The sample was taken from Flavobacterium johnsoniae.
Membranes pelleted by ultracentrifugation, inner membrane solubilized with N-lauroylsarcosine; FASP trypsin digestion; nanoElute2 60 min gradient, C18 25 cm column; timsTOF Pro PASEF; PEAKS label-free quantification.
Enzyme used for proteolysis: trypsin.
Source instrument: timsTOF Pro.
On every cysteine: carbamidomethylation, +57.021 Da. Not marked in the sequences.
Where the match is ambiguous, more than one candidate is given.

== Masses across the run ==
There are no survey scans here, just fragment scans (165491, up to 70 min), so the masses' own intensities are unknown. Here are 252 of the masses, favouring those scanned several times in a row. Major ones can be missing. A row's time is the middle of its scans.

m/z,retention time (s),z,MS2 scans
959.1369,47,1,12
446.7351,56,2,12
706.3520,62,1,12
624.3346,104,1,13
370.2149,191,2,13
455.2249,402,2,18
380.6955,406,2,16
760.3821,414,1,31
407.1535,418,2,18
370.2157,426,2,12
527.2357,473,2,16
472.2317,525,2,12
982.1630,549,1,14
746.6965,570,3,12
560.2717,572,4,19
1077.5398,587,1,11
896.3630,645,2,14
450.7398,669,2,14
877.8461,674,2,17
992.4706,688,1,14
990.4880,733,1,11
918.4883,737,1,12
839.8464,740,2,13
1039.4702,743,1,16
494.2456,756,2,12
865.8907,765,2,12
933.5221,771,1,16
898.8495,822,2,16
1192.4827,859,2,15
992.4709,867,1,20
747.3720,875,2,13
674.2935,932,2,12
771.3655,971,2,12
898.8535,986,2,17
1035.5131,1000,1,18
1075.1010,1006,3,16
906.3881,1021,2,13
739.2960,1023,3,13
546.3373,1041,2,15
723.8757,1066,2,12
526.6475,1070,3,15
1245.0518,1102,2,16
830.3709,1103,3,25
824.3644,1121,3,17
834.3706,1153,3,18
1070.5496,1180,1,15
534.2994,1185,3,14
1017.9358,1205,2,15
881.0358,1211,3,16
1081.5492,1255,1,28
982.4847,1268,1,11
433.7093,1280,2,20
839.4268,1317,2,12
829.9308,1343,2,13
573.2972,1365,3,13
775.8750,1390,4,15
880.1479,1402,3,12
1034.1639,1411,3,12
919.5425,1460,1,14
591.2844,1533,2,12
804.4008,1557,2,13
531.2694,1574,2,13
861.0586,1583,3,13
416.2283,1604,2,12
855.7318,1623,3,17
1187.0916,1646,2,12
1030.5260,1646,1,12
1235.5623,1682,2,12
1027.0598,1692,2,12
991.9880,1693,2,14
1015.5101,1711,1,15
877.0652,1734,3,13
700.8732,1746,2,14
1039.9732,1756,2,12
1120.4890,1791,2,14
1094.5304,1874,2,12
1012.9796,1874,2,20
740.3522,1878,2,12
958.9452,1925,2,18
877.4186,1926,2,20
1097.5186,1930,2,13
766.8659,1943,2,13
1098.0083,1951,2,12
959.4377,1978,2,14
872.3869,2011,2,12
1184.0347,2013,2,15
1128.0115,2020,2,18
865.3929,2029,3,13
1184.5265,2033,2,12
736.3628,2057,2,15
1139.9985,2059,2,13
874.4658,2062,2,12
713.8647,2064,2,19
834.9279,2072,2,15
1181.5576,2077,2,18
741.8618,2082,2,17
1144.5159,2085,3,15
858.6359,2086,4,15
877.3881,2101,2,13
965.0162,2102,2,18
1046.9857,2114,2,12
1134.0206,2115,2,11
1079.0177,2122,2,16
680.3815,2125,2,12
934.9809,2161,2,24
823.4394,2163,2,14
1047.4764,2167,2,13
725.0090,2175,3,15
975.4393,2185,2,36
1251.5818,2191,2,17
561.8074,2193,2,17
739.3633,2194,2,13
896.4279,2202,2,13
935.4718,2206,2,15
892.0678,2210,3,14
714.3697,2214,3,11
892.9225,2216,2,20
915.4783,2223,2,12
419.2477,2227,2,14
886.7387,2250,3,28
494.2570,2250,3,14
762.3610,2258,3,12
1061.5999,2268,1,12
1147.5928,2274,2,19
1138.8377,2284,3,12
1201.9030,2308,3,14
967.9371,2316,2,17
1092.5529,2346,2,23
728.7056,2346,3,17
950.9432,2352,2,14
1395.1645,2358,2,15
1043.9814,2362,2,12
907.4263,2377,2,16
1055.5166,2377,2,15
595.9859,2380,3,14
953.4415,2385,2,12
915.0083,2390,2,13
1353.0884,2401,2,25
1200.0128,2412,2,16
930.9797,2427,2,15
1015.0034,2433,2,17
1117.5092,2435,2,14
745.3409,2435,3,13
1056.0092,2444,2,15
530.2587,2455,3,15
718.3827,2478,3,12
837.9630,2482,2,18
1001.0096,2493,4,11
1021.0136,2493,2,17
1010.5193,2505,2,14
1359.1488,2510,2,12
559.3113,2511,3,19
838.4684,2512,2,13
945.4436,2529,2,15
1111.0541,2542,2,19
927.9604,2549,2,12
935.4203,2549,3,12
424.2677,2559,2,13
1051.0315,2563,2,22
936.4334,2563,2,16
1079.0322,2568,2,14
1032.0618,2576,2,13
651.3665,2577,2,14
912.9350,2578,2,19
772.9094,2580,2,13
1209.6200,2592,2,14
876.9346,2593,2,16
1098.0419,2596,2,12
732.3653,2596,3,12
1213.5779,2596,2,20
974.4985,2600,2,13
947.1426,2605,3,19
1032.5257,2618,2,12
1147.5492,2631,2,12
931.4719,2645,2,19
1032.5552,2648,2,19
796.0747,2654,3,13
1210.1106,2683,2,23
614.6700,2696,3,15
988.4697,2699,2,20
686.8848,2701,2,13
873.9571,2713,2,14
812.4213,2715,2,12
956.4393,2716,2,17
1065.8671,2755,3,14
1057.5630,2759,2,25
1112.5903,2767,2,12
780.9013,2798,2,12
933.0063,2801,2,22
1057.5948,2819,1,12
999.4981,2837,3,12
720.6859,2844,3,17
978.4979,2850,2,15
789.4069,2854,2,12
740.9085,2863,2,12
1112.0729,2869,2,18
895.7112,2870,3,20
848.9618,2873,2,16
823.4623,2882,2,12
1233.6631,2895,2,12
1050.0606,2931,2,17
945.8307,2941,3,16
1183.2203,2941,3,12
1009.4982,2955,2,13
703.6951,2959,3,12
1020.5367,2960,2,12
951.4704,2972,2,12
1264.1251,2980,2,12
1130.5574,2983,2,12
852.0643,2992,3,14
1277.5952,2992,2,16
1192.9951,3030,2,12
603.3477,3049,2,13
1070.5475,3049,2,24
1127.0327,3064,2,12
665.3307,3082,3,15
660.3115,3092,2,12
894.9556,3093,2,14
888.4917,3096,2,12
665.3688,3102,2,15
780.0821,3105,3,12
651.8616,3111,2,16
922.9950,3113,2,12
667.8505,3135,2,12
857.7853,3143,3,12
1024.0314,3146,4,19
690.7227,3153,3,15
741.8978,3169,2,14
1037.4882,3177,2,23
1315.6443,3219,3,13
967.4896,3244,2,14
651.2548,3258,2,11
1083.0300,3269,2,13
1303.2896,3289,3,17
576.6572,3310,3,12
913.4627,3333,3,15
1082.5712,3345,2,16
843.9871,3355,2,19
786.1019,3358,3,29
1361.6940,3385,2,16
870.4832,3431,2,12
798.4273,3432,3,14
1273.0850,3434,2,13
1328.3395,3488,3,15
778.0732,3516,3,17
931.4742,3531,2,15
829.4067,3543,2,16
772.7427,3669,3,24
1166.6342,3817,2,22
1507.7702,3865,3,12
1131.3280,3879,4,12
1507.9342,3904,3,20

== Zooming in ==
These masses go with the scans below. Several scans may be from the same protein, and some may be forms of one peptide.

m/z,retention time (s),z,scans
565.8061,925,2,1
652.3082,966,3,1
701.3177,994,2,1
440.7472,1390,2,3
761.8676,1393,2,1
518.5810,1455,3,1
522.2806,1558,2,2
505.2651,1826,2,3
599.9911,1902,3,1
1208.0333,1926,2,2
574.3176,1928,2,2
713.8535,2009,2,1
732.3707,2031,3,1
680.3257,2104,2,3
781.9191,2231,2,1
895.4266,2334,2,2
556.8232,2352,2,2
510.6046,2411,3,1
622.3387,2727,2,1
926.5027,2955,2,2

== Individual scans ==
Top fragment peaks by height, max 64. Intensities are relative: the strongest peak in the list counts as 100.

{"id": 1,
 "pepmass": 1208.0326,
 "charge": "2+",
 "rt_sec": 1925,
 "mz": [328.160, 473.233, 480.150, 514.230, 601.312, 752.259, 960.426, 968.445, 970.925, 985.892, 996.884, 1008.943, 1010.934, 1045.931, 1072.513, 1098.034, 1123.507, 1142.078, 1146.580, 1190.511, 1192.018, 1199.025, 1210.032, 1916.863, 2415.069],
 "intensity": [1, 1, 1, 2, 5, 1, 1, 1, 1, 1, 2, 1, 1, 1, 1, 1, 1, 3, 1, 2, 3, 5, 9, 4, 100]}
Shortlist: {"GEVNNGGYNQFYNNSGVQYYK": 0.60}
Assigned peaks: 473.23 [y3]; 1072.51 [y9]; 514.23 [b5]; 1199.03 [parent-H2O++]; 2415.07 [parent]

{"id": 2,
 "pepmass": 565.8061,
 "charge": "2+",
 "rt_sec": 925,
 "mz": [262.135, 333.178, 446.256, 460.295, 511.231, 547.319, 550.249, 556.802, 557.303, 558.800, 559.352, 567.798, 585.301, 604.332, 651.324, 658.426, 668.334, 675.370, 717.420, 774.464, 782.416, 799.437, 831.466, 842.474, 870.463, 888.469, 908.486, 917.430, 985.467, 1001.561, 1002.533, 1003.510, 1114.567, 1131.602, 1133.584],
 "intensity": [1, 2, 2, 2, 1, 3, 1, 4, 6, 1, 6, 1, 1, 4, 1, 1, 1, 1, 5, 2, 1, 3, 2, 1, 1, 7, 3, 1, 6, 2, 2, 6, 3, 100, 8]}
Shortlist: {"EIDDVVANKK": 0.99}
Assigned peaks: 460.30 [y4]; 559.35 [y5]; 658.43 [y6]; 888.47 [y8]; 1001.56 [y9]; 870.46 [y8-H2O]; 556.80 [parent-H2O++]; 557.30 [parent-NH3++]

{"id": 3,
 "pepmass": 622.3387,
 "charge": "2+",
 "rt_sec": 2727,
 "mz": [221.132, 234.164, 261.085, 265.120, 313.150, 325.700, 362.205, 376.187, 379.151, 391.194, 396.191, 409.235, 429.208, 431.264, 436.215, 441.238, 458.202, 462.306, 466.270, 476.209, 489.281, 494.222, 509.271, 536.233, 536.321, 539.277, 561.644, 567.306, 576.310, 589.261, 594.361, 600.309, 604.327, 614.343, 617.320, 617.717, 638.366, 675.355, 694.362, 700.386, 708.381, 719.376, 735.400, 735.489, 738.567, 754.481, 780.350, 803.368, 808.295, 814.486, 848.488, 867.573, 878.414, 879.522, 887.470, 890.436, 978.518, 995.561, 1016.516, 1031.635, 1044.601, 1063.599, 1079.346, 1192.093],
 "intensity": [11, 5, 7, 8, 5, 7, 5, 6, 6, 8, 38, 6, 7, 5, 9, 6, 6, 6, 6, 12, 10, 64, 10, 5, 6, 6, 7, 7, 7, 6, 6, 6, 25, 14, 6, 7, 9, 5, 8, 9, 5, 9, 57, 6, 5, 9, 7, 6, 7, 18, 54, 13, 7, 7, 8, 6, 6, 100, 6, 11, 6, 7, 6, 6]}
Shortlist: {"TFFLLKPNTY": 0.65}
Assigned peaks: 494.22 [y4]; 735.40 [y6]; 848.49 [y7]; 995.56 [y8]; 396.19 [b3]; 509.27 [b4]; 265.12 [y2-H2O]; 476.21 [y4-H2O]; 978.52 [y8-NH3]; 489.28 [y8-H2O++]; 1044.60 [b9-H2O]; 221.13 [a2]; 313.15 [int. PNT]

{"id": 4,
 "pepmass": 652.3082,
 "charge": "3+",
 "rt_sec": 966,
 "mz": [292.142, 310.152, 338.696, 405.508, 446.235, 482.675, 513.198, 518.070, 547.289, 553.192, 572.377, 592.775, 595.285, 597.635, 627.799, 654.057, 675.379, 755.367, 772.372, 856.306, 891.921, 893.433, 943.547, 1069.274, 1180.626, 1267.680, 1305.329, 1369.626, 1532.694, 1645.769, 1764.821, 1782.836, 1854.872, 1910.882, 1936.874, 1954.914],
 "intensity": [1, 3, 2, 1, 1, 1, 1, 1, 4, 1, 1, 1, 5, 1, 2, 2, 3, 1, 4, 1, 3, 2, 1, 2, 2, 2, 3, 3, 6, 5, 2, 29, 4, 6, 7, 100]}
Shortlist: {"TAHLYDAYESEKDKER": 0.99}
Assigned peaks: 547.29 [y4]; 675.38 [y5]; 446.24 [y7++]; 627.80 [y10++]; 1369.63 [y11]; 1532.69 [y12]; 1645.77 [y13]; 1782.84 [y14]; 891.92 [y14++]; 310.15 [b3]; 772.37 [b7]; 1764.82 [y14-H2O]; 292.14 [b3-H2O]; 1954.91 [parent]; 513.20 [int. YDAY]

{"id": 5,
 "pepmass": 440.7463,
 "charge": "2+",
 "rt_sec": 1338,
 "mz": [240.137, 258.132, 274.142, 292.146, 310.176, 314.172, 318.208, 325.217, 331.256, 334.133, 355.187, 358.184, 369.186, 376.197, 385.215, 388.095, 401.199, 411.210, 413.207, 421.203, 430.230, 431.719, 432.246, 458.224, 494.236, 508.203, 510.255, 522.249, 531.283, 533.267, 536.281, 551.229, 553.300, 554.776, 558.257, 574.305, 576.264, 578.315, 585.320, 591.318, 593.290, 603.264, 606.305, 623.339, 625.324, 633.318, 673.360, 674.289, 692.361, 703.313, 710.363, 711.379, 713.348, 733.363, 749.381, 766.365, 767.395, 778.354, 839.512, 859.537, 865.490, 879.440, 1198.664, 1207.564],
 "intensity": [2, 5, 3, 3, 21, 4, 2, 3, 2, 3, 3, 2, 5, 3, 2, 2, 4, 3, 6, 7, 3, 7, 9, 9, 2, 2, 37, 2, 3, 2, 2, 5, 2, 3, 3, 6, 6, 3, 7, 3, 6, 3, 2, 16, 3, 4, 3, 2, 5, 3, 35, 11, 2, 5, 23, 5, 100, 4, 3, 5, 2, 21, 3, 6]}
Shortlist: {"LGSLAEYK": 0.95}
Assigned peaks: 310.18 [y2]; 510.26 [y4]; 623.34 [y5]; 767.40 [y7]; 421.20 [y3-H2O]; 692.36 [y6-H2O]; 749.38 [y7-H2O]; 240.14 [b3-H2O]; 553.30 [b6-H2O]; 314.17 [int. LAE]

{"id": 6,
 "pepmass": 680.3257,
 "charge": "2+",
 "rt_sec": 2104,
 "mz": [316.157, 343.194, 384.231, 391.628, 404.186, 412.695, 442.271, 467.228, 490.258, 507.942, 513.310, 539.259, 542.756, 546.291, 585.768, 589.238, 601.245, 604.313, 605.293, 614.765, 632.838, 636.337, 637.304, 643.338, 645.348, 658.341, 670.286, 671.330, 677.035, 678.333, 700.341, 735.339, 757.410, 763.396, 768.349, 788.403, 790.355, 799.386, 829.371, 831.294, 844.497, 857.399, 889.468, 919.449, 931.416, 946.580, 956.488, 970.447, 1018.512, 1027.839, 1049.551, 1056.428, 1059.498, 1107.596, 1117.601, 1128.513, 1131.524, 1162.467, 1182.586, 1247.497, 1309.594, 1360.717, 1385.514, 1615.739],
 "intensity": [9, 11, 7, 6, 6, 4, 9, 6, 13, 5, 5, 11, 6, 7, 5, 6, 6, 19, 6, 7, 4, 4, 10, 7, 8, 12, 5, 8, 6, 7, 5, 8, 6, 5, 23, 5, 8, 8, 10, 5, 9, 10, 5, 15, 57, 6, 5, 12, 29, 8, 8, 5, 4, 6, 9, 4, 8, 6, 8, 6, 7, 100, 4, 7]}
Shortlist: {"IDSIYYDLDSR": 0.95}
Assigned peaks: 490.26 [y4]; 605.29 [y5]; 768.35 [y6]; 931.42 [y7]; 1131.52 [y9]; 671.33 [parent-H2O++]

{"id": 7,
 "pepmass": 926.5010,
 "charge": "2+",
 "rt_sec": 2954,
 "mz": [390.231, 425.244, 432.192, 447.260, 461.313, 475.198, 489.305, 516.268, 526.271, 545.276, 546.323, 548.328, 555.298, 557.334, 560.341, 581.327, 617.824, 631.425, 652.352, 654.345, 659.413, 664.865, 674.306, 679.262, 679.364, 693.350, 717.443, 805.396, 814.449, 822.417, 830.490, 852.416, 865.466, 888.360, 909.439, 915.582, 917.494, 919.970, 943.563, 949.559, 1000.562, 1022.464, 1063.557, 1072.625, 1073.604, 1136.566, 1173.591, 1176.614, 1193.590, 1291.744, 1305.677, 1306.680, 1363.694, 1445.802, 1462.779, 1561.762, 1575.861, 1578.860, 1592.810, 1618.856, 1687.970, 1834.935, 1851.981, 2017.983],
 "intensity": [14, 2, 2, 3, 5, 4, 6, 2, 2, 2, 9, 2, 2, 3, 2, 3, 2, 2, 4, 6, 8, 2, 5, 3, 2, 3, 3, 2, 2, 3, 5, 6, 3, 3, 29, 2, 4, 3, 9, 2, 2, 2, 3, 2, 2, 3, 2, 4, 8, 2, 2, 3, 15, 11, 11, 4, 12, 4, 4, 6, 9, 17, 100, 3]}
Shortlist: {"YLIVGLGNIGAEYVNTR": 0.99}
Assigned peaks: 652.35 [y5]; 852.42 [y7]; 909.44 [y8]; 1136.57 [y10]; 1193.59 [y11]; 1306.68 [y12]; 1363.69 [y13]; 1575.86 [y15]; 390.23 [b3]; 489.31 [b4]; 546.32 [b5]; 659.41 [b6]; 830.49 [b8]; 943.56 [b9]; 1462.78 [b14]; 461.31 [a4]; 917.49 [parent-H2O++]; 1851.98 [parent]

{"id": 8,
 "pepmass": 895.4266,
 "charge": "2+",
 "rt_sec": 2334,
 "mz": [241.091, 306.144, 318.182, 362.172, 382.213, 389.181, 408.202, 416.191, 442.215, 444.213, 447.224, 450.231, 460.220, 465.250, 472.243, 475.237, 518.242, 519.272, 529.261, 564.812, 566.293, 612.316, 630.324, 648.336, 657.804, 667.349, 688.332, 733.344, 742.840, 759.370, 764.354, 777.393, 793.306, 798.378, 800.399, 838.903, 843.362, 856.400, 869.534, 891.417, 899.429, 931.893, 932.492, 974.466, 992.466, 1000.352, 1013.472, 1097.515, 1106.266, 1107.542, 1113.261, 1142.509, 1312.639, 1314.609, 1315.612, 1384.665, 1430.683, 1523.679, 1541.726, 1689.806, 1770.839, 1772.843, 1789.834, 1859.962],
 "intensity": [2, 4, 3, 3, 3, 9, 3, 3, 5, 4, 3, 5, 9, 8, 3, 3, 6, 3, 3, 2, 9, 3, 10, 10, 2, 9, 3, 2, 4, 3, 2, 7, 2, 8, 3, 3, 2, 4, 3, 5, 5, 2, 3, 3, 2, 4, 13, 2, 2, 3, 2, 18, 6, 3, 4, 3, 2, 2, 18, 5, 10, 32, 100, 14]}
Shortlist: {"TFGTAGLENTMTTFNGK": 0.99}
Assigned peaks: 318.18 [y3]; 465.25 [y4]; 566.29 [y5]; 667.35 [y6]; 798.38 [y7]; 899.43 [y8]; 1013.47 [y9]; 1142.51 [y10]; 1312.64 [y12]; 1541.73 [y15]; 306.14 [b3]; 648.34 [b7]; 777.39 [b8]; 891.42 [b9]; 992.47 [b10]; 389.18 [b4-H2O]; 460.22 [b5-H2O]; 630.32 [b7-H2O]; 759.37 [b8-H2O]; 974.47 [b10-H2O]; 1789.83 [parent]

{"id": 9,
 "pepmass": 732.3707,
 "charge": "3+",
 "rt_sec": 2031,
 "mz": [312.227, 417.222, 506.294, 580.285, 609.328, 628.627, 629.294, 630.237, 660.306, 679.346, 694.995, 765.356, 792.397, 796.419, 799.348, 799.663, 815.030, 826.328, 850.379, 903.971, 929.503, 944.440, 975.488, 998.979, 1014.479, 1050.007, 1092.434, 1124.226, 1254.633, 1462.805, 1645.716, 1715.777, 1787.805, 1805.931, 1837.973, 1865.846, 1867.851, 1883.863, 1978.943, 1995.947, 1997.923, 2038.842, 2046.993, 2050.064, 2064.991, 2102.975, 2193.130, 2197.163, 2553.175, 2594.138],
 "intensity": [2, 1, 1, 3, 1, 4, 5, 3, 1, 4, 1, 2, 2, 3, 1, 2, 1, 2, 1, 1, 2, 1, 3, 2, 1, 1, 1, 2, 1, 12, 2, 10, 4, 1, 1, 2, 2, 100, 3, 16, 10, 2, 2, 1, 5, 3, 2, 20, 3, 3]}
Shortlist: {"VVLPAWCDSHTHIVYAGNR": 0.99}
Assigned peaks: 417.22 [y4]; 580.29 [y5]; 679.35 [y6]; 929.50 [y8]; 1254.63 [y11]; 765.36 [y13++]; 1715.78 [y14]; 1883.86 [y16]; 628.63 [y16+++]; 998.98 [y17++]; 312.23 [b3]; 1865.85 [y16-H2O]; 1978.94 [y17-H2O]; 630.24 [int. PAWCD]

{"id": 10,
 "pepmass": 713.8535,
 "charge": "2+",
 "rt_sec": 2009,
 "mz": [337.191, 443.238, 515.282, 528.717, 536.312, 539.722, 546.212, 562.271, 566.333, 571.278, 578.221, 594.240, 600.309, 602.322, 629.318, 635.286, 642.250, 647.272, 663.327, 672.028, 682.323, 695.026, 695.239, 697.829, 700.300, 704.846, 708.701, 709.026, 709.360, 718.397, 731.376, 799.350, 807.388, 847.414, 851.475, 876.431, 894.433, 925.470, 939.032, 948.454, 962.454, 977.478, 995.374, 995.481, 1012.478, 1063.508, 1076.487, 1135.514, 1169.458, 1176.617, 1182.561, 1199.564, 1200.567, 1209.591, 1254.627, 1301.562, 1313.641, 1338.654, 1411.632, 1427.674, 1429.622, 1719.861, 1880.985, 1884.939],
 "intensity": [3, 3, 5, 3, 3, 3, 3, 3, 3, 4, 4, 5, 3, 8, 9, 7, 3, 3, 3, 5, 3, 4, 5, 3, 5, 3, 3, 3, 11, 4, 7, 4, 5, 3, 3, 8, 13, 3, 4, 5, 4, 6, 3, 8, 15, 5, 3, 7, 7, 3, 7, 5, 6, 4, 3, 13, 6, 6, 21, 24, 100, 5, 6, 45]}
Shortlist: {"INGFTYEEIANR": 0.90}
Assigned peaks: 602.32 [y5]; 731.38 [y6]; 894.43 [y7]; 995.48 [y8]; 1199.56 [y10]; 876.43 [y7-H2O]; 977.48 [y8-H2O]; 1182.56 [y10-NH3]; 704.85 [parent-H2O++]; 1200.57 [y10 iso1]

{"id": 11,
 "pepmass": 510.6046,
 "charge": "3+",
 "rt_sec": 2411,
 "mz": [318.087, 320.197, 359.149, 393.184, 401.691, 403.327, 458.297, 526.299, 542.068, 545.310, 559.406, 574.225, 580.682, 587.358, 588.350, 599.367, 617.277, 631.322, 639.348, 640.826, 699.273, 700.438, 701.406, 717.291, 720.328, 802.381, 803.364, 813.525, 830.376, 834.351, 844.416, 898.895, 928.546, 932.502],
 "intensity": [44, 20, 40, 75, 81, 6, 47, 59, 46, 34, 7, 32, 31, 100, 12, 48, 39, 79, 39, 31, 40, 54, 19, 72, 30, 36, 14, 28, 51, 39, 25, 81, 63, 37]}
Shortlist: {"CPSKEDLIELLGR": 0.90}
Assigned peaks: 587.36 [y5]; 700.44 [y6]; 813.53 [y7]; 928.55 [y8]; 717.29 [b6]; 359.15 [b6++]; 830.38 [b7]; 802.38 [a7]

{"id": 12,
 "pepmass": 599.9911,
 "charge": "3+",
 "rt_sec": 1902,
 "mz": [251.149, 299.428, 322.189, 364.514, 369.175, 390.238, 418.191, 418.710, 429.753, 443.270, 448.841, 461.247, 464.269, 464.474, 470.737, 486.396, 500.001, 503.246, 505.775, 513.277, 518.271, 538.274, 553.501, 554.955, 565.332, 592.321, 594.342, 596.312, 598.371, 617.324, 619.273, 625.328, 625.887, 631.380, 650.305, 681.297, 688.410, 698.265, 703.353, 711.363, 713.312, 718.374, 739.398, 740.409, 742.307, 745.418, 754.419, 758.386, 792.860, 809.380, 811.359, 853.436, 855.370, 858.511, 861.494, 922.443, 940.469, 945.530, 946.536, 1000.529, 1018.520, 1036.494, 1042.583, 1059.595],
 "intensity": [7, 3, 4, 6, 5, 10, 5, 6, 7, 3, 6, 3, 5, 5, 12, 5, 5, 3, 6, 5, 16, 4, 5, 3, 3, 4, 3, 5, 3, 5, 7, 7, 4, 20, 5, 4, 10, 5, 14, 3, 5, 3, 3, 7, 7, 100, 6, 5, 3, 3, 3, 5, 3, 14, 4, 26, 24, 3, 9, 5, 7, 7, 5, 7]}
Shortlist: {"IHVNQFNSIGGIQSGVK": 0.99}
Assigned peaks: 390.24 [y4]; 631.38 [y6]; 688.41 [y7]; 745.42 [y8]; 858.51 [y9]; 429.75 [y9++]; 945.53 [y10]; 1059.60 [y11]; 251.15 [b2]; 464.27 [b4]; 592.32 [b5]; 739.40 [b6]; 853.44 [b7]; 940.47 [b8]; 470.74 [b8++]; 418.71 [b7-NH3++]; 922.44 [b8-H2O]; 518.27 [b9-H2O++]

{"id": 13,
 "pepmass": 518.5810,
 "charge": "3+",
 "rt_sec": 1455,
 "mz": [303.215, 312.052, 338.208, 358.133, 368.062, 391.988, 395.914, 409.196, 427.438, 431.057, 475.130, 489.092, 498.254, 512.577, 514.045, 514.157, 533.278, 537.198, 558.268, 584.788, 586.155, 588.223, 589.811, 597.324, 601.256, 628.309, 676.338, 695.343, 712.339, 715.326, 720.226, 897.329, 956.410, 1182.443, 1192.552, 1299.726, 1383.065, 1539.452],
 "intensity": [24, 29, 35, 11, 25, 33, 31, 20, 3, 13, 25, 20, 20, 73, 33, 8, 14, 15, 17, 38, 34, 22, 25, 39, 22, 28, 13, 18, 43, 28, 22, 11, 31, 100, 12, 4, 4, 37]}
Shortlist: {"QLLQDDEDMYKR": 0.90}
Assigned peaks: 303.22 [y2]; 597.32 [y4]; 712.34 [y5]; 956.41 [y7]; 338.21 [b3-NH3]; 695.34 [b6-H2O]; 512.58 [parent-H2O+++]; 475.13 [int. DDED]

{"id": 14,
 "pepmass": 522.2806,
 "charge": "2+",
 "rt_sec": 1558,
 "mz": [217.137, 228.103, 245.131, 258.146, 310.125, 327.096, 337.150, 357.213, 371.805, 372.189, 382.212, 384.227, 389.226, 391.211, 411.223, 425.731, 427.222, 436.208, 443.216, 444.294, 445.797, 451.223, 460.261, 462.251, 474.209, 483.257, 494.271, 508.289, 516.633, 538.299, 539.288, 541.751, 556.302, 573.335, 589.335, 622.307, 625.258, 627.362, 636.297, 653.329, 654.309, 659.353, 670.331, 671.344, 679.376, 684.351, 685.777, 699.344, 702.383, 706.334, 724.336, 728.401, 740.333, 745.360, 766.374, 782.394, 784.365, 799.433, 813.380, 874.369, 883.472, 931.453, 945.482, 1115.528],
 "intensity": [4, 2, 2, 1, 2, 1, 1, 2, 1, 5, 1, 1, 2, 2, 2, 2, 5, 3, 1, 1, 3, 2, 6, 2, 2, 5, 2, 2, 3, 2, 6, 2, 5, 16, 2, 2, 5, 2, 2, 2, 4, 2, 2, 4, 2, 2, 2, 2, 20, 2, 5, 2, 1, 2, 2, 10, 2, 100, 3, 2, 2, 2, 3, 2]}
Shortlist: {"MLPEIAQNK": 0.90}
Assigned peaks: 573.34 [y5]; 702.38 [y6]; 799.43 [y7]; 245.13 [b2]; 372.19 [y3-NH3]; 556.30 [y5-NH3]; 782.39 [y7-NH3]; 391.21 [y7-H2O++]; 766.37 [b7-NH3]; 217.14 [a2]; 411.22 [int. PEIA]; 653.33 [int. PEIAQN]

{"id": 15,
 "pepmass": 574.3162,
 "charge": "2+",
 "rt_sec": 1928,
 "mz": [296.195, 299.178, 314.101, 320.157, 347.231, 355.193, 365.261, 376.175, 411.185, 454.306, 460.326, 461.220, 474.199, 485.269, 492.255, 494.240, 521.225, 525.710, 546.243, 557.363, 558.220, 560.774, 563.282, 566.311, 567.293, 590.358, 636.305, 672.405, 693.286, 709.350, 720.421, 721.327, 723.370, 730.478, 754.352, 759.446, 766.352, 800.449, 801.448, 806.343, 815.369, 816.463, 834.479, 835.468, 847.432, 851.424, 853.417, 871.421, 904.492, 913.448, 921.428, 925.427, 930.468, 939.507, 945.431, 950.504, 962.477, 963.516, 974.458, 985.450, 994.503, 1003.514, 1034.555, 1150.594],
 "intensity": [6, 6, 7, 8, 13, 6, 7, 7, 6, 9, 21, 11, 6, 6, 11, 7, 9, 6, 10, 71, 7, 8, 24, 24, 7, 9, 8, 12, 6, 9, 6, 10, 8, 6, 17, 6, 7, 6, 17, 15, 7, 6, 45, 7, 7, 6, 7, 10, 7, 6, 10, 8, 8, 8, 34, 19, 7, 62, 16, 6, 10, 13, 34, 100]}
Shortlist: {"LAENYPISIK": 0.90}
Assigned peaks: 347.23 [y3]; 557.36 [y5]; 720.42 [y6]; 834.48 [y7]; 963.52 [y8]; 1034.56 [y9]; 816.46 [y7-H2O]; 411.19 [b4-NH3]; 871.42 [b8-NH3]

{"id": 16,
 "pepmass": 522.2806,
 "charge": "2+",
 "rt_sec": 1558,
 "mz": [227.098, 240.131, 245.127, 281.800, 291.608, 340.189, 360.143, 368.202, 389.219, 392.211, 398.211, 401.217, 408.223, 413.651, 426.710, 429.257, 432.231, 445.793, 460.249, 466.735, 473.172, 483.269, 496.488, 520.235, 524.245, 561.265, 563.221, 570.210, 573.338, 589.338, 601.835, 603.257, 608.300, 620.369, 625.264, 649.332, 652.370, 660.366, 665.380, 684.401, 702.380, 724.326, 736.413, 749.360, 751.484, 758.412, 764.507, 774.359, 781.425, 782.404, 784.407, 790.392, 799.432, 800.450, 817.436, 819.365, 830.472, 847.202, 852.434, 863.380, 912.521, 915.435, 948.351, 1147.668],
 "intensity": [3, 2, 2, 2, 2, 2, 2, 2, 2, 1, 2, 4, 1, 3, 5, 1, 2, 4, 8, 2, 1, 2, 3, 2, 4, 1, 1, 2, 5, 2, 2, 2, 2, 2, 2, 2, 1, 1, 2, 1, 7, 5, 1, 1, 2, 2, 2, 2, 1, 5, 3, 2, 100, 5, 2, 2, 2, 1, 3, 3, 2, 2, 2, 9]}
The same precursor as scan 14 and at about the same time. Recurring here: that scan's b2, y5, y6 and y7.
Shortlist: {"MLPEIAQNK": 0.99}
Assigned peaks: 389.22 [y3]; 460.25 [y4]; 573.34 [y5]; 702.38 [y6]; 799.43 [y7]; 912.52 [y8]; 245.13 [b2]; 781.43 [y7-H2O]; 782.40 [y7-NH3]; 340.19 [int. LPE]

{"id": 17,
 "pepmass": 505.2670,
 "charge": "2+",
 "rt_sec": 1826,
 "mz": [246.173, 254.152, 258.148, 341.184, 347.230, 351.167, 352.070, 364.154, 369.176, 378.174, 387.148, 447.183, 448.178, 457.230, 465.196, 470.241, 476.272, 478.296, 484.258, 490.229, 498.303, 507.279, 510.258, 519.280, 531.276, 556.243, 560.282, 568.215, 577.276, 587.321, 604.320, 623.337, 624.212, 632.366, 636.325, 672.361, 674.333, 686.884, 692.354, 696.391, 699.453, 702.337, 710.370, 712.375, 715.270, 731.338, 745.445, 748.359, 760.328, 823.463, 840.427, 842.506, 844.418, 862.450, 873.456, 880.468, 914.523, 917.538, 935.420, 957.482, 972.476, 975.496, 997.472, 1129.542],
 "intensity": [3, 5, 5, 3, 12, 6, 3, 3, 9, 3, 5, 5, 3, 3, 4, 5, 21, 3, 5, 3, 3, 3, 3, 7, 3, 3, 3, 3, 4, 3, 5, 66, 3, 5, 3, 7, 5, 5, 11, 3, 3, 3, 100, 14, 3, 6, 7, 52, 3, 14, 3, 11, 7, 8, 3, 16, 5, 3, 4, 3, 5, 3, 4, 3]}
Shortlist: {"EGLSFETVK": 0.99}
Assigned peaks: 347.23 [y3]; 476.27 [y4]; 623.34 [y5]; 710.37 [y6]; 823.46 [y7]; 880.47 [y8]; 692.35 [y6-H2O]; 862.45 [y8-H2O]; 369.18 [b4-H2O]; 465.20 [int. SFET]

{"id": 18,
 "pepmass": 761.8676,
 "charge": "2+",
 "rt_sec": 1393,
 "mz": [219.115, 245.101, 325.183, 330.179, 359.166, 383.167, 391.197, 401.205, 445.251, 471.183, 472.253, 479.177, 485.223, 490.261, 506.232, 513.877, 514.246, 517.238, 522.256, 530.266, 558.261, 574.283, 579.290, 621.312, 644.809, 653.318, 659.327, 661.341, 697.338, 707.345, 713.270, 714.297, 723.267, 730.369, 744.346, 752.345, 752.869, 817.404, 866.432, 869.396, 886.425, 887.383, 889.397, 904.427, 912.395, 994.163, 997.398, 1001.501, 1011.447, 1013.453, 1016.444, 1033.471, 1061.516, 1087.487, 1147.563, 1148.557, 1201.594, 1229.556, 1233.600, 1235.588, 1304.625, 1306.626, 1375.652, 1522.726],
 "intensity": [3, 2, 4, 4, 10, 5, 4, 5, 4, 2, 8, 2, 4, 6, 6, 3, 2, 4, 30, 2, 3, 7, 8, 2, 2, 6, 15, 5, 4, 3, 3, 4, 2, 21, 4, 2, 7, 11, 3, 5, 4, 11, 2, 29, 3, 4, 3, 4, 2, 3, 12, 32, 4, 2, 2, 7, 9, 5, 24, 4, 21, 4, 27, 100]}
Shortlist: {"FAASIESSAHNNFK": 0.99}
Assigned peaks: 659.33 [y5]; 730.37 [y6]; 817.40 [y7]; 904.43 [y8]; 1033.47 [y9]; 517.24 [y9++]; 1233.60 [y11]; 1304.63 [y12]; 1375.65 [y13]; 219.12 [b2]; 490.26 [b5]; 558.26 [b11++]; 1229.56 [b12]; 391.20 [y3-NH3]; 886.43 [y8-H2O]; 1016.44 [y9-NH3]; 359.17 [b4-H2O]; 472.25 [b5-H2O]; 752.87 [parent-H2O++]; 1522.73 [parent]; 383.17 [int. SSAH]; 401.21 [int. ASIE]

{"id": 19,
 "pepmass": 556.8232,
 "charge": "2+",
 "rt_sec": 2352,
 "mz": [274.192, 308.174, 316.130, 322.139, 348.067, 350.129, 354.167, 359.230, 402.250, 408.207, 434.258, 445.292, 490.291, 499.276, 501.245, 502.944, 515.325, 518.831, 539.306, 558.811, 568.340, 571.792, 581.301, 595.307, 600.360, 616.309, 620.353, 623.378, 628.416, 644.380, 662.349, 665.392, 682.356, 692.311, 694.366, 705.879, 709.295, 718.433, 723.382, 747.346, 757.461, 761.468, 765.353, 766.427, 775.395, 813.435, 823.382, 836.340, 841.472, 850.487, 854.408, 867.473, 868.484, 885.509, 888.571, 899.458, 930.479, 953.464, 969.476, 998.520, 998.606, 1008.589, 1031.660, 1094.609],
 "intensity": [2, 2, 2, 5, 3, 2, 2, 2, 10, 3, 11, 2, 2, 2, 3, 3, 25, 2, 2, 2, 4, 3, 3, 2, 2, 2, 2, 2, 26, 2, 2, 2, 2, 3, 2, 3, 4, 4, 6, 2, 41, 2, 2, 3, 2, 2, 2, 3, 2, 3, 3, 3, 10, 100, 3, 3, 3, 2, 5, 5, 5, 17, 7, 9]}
Shortlist: {"NIQELLQVR": 0.99}
Assigned peaks: 274.19 [y2]; 402.25 [y3]; 515.33 [y4]; 628.42 [y5]; 757.46 [y6]; 885.51 [y7]; 998.61 [y8]; 868.48 [y7-NH3]; 434.26 [y7-H2O++]; 581.30 [b5-NH3]; 694.37 [b6-NH3]

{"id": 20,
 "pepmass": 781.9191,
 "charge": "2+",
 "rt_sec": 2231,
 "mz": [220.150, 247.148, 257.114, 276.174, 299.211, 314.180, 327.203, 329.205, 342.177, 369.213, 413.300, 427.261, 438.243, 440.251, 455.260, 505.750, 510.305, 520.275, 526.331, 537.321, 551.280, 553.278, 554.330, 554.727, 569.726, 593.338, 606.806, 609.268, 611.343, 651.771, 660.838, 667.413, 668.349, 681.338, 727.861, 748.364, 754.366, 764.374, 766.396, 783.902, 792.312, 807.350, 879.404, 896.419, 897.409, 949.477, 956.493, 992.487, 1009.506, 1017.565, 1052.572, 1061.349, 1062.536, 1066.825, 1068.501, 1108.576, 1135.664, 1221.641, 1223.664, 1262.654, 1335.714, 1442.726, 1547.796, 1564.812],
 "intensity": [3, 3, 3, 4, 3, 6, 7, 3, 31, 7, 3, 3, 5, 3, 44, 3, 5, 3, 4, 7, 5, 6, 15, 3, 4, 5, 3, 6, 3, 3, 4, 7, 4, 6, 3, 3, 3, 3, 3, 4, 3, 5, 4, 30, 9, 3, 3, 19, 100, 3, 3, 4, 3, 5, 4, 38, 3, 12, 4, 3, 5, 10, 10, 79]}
Shortlist: {"NINLVLNTQNYTR": 0.99}
Assigned peaks: 553.28 [y4]; 681.34 [y5]; 896.42 [y7]; 1009.51 [y8]; 1108.58 [y9]; 1221.64 [y10]; 611.34 [y10++]; 1335.71 [y11]; 668.35 [y11++]; 342.18 [b3]; 455.26 [b4]; 554.33 [b5]; 667.41 [b6]; 764.37 [y6-H2O]; 879.40 [y7-NH3]; 992.49 [y8-NH3]; 438.24 [b4-NH3]; 314.18 [a3]; 526.33 [a5]; 327.20 [int. NLV]

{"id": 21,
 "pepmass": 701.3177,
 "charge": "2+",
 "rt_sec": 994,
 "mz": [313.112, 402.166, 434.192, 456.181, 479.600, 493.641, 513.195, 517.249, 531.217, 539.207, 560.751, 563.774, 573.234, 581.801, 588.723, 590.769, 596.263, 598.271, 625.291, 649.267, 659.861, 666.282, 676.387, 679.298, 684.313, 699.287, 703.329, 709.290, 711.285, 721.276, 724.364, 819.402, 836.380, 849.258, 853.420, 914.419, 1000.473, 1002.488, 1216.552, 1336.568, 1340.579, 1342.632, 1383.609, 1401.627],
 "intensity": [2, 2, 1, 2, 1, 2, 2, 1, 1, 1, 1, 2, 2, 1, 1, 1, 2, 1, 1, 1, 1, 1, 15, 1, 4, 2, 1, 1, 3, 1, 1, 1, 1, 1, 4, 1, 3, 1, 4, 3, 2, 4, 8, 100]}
Shortlist: {"ANDTFEKEYER": 0.90}
Assigned peaks: 596.26 [y4]; 724.36 [y5]; 853.42 [y6]; 1000.47 [y7]; 1216.55 [y9]; 402.17 [b4]; 836.38 [y6-NH3]; 531.22 [b5-H2O]; 1401.63 [parent]

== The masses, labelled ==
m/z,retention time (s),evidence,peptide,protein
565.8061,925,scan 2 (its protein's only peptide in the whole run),EIDDVVANKK,histidine kinase (A5FEZ5) (rests on one peptide)
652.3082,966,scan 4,TAHLYDAYESEKDKER,Uncharacterized protein (A0A1M5IQ77)
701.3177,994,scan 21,ANDTFEKEYER,DNA mimic protein DMP19 C-terminal domain-containing protein (A0A1M5FSQ4)
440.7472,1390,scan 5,LGSLAEYK,pth
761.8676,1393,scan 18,FAASIESSAHNNFK,Enoyl-[acyl-carrier protein] reductase II (A0A1M5NVB5)
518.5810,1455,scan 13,QLLQDDEDMYKR,Uncharacterized protein (A0A1M5IQ77)
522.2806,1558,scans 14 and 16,MLPEIAQNK,hutI
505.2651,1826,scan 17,EGLSFETVK,pth
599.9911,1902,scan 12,IHVNQFNSIGGIQSGVK,hutI
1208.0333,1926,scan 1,GEVNNGGYNQFYNNSGVQYYK (uncertain),"DNA mimic protein DMP19 C-terminal domain-containing protein (A0A1M5FSQ4), if the peptide is right"
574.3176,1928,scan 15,LAENYPISIK,hutI
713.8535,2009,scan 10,INGFTYEEIANR,hutI
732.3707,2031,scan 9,VVLPAWCDSHTHIVYAGNR,hutI
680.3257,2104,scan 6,IDSIYYDLDSR,Uncharacterized protein (A0A1M5IQ77)
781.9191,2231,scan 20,NINLVLNTQNYTR,pth
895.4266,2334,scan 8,TFGTAGLENTMTTFNGK,pth
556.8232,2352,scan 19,NIQELLQVR,hutI
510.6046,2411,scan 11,CPSKEDLIELLGR,Enoyl-[acyl-carrier protein] reductase II (A0A1M5NVB5)
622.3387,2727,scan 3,TFFLLKPNTY (uncertain),"pth, if the peptide is right"
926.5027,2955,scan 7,YLIVGLGNIGAEYVNTR,pth

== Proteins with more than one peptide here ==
- Scans 4, 6 and 13: 3 peptides of Uncharacterized protein (SAMN05444388_102208, A0A1M5IQ77). These scans cover residues 64-75, 103-113 and 228-243 of its 323 residues.
- Scans 5, 7, 8, 17 and 20: 5 peptides of Peptidyl-tRNA hydrolase (pth, A0A1M5HD77). These scans cover residues 62-78, 93-109, 175-187 and 230-246 of its 246 residues. Scan 3 may belong here too.
- Scans 9, 10, 12, 14, 15, 16 and 19: 6 peptides of Imidazolonepropionase (hutI, A5FB49). These scans cover residues 7-15, 69-87, 95-106, 167-176, 204-212 and 247-263 of its 411 residues.
- Scans 11 and 18: 2 peptides of Enoyl-[acyl-carrier protein] reductase II (SAMN05444388_105137, A0A1M5NVB5). These scans cover residues 195-208 and 247-259 of its 314 residues.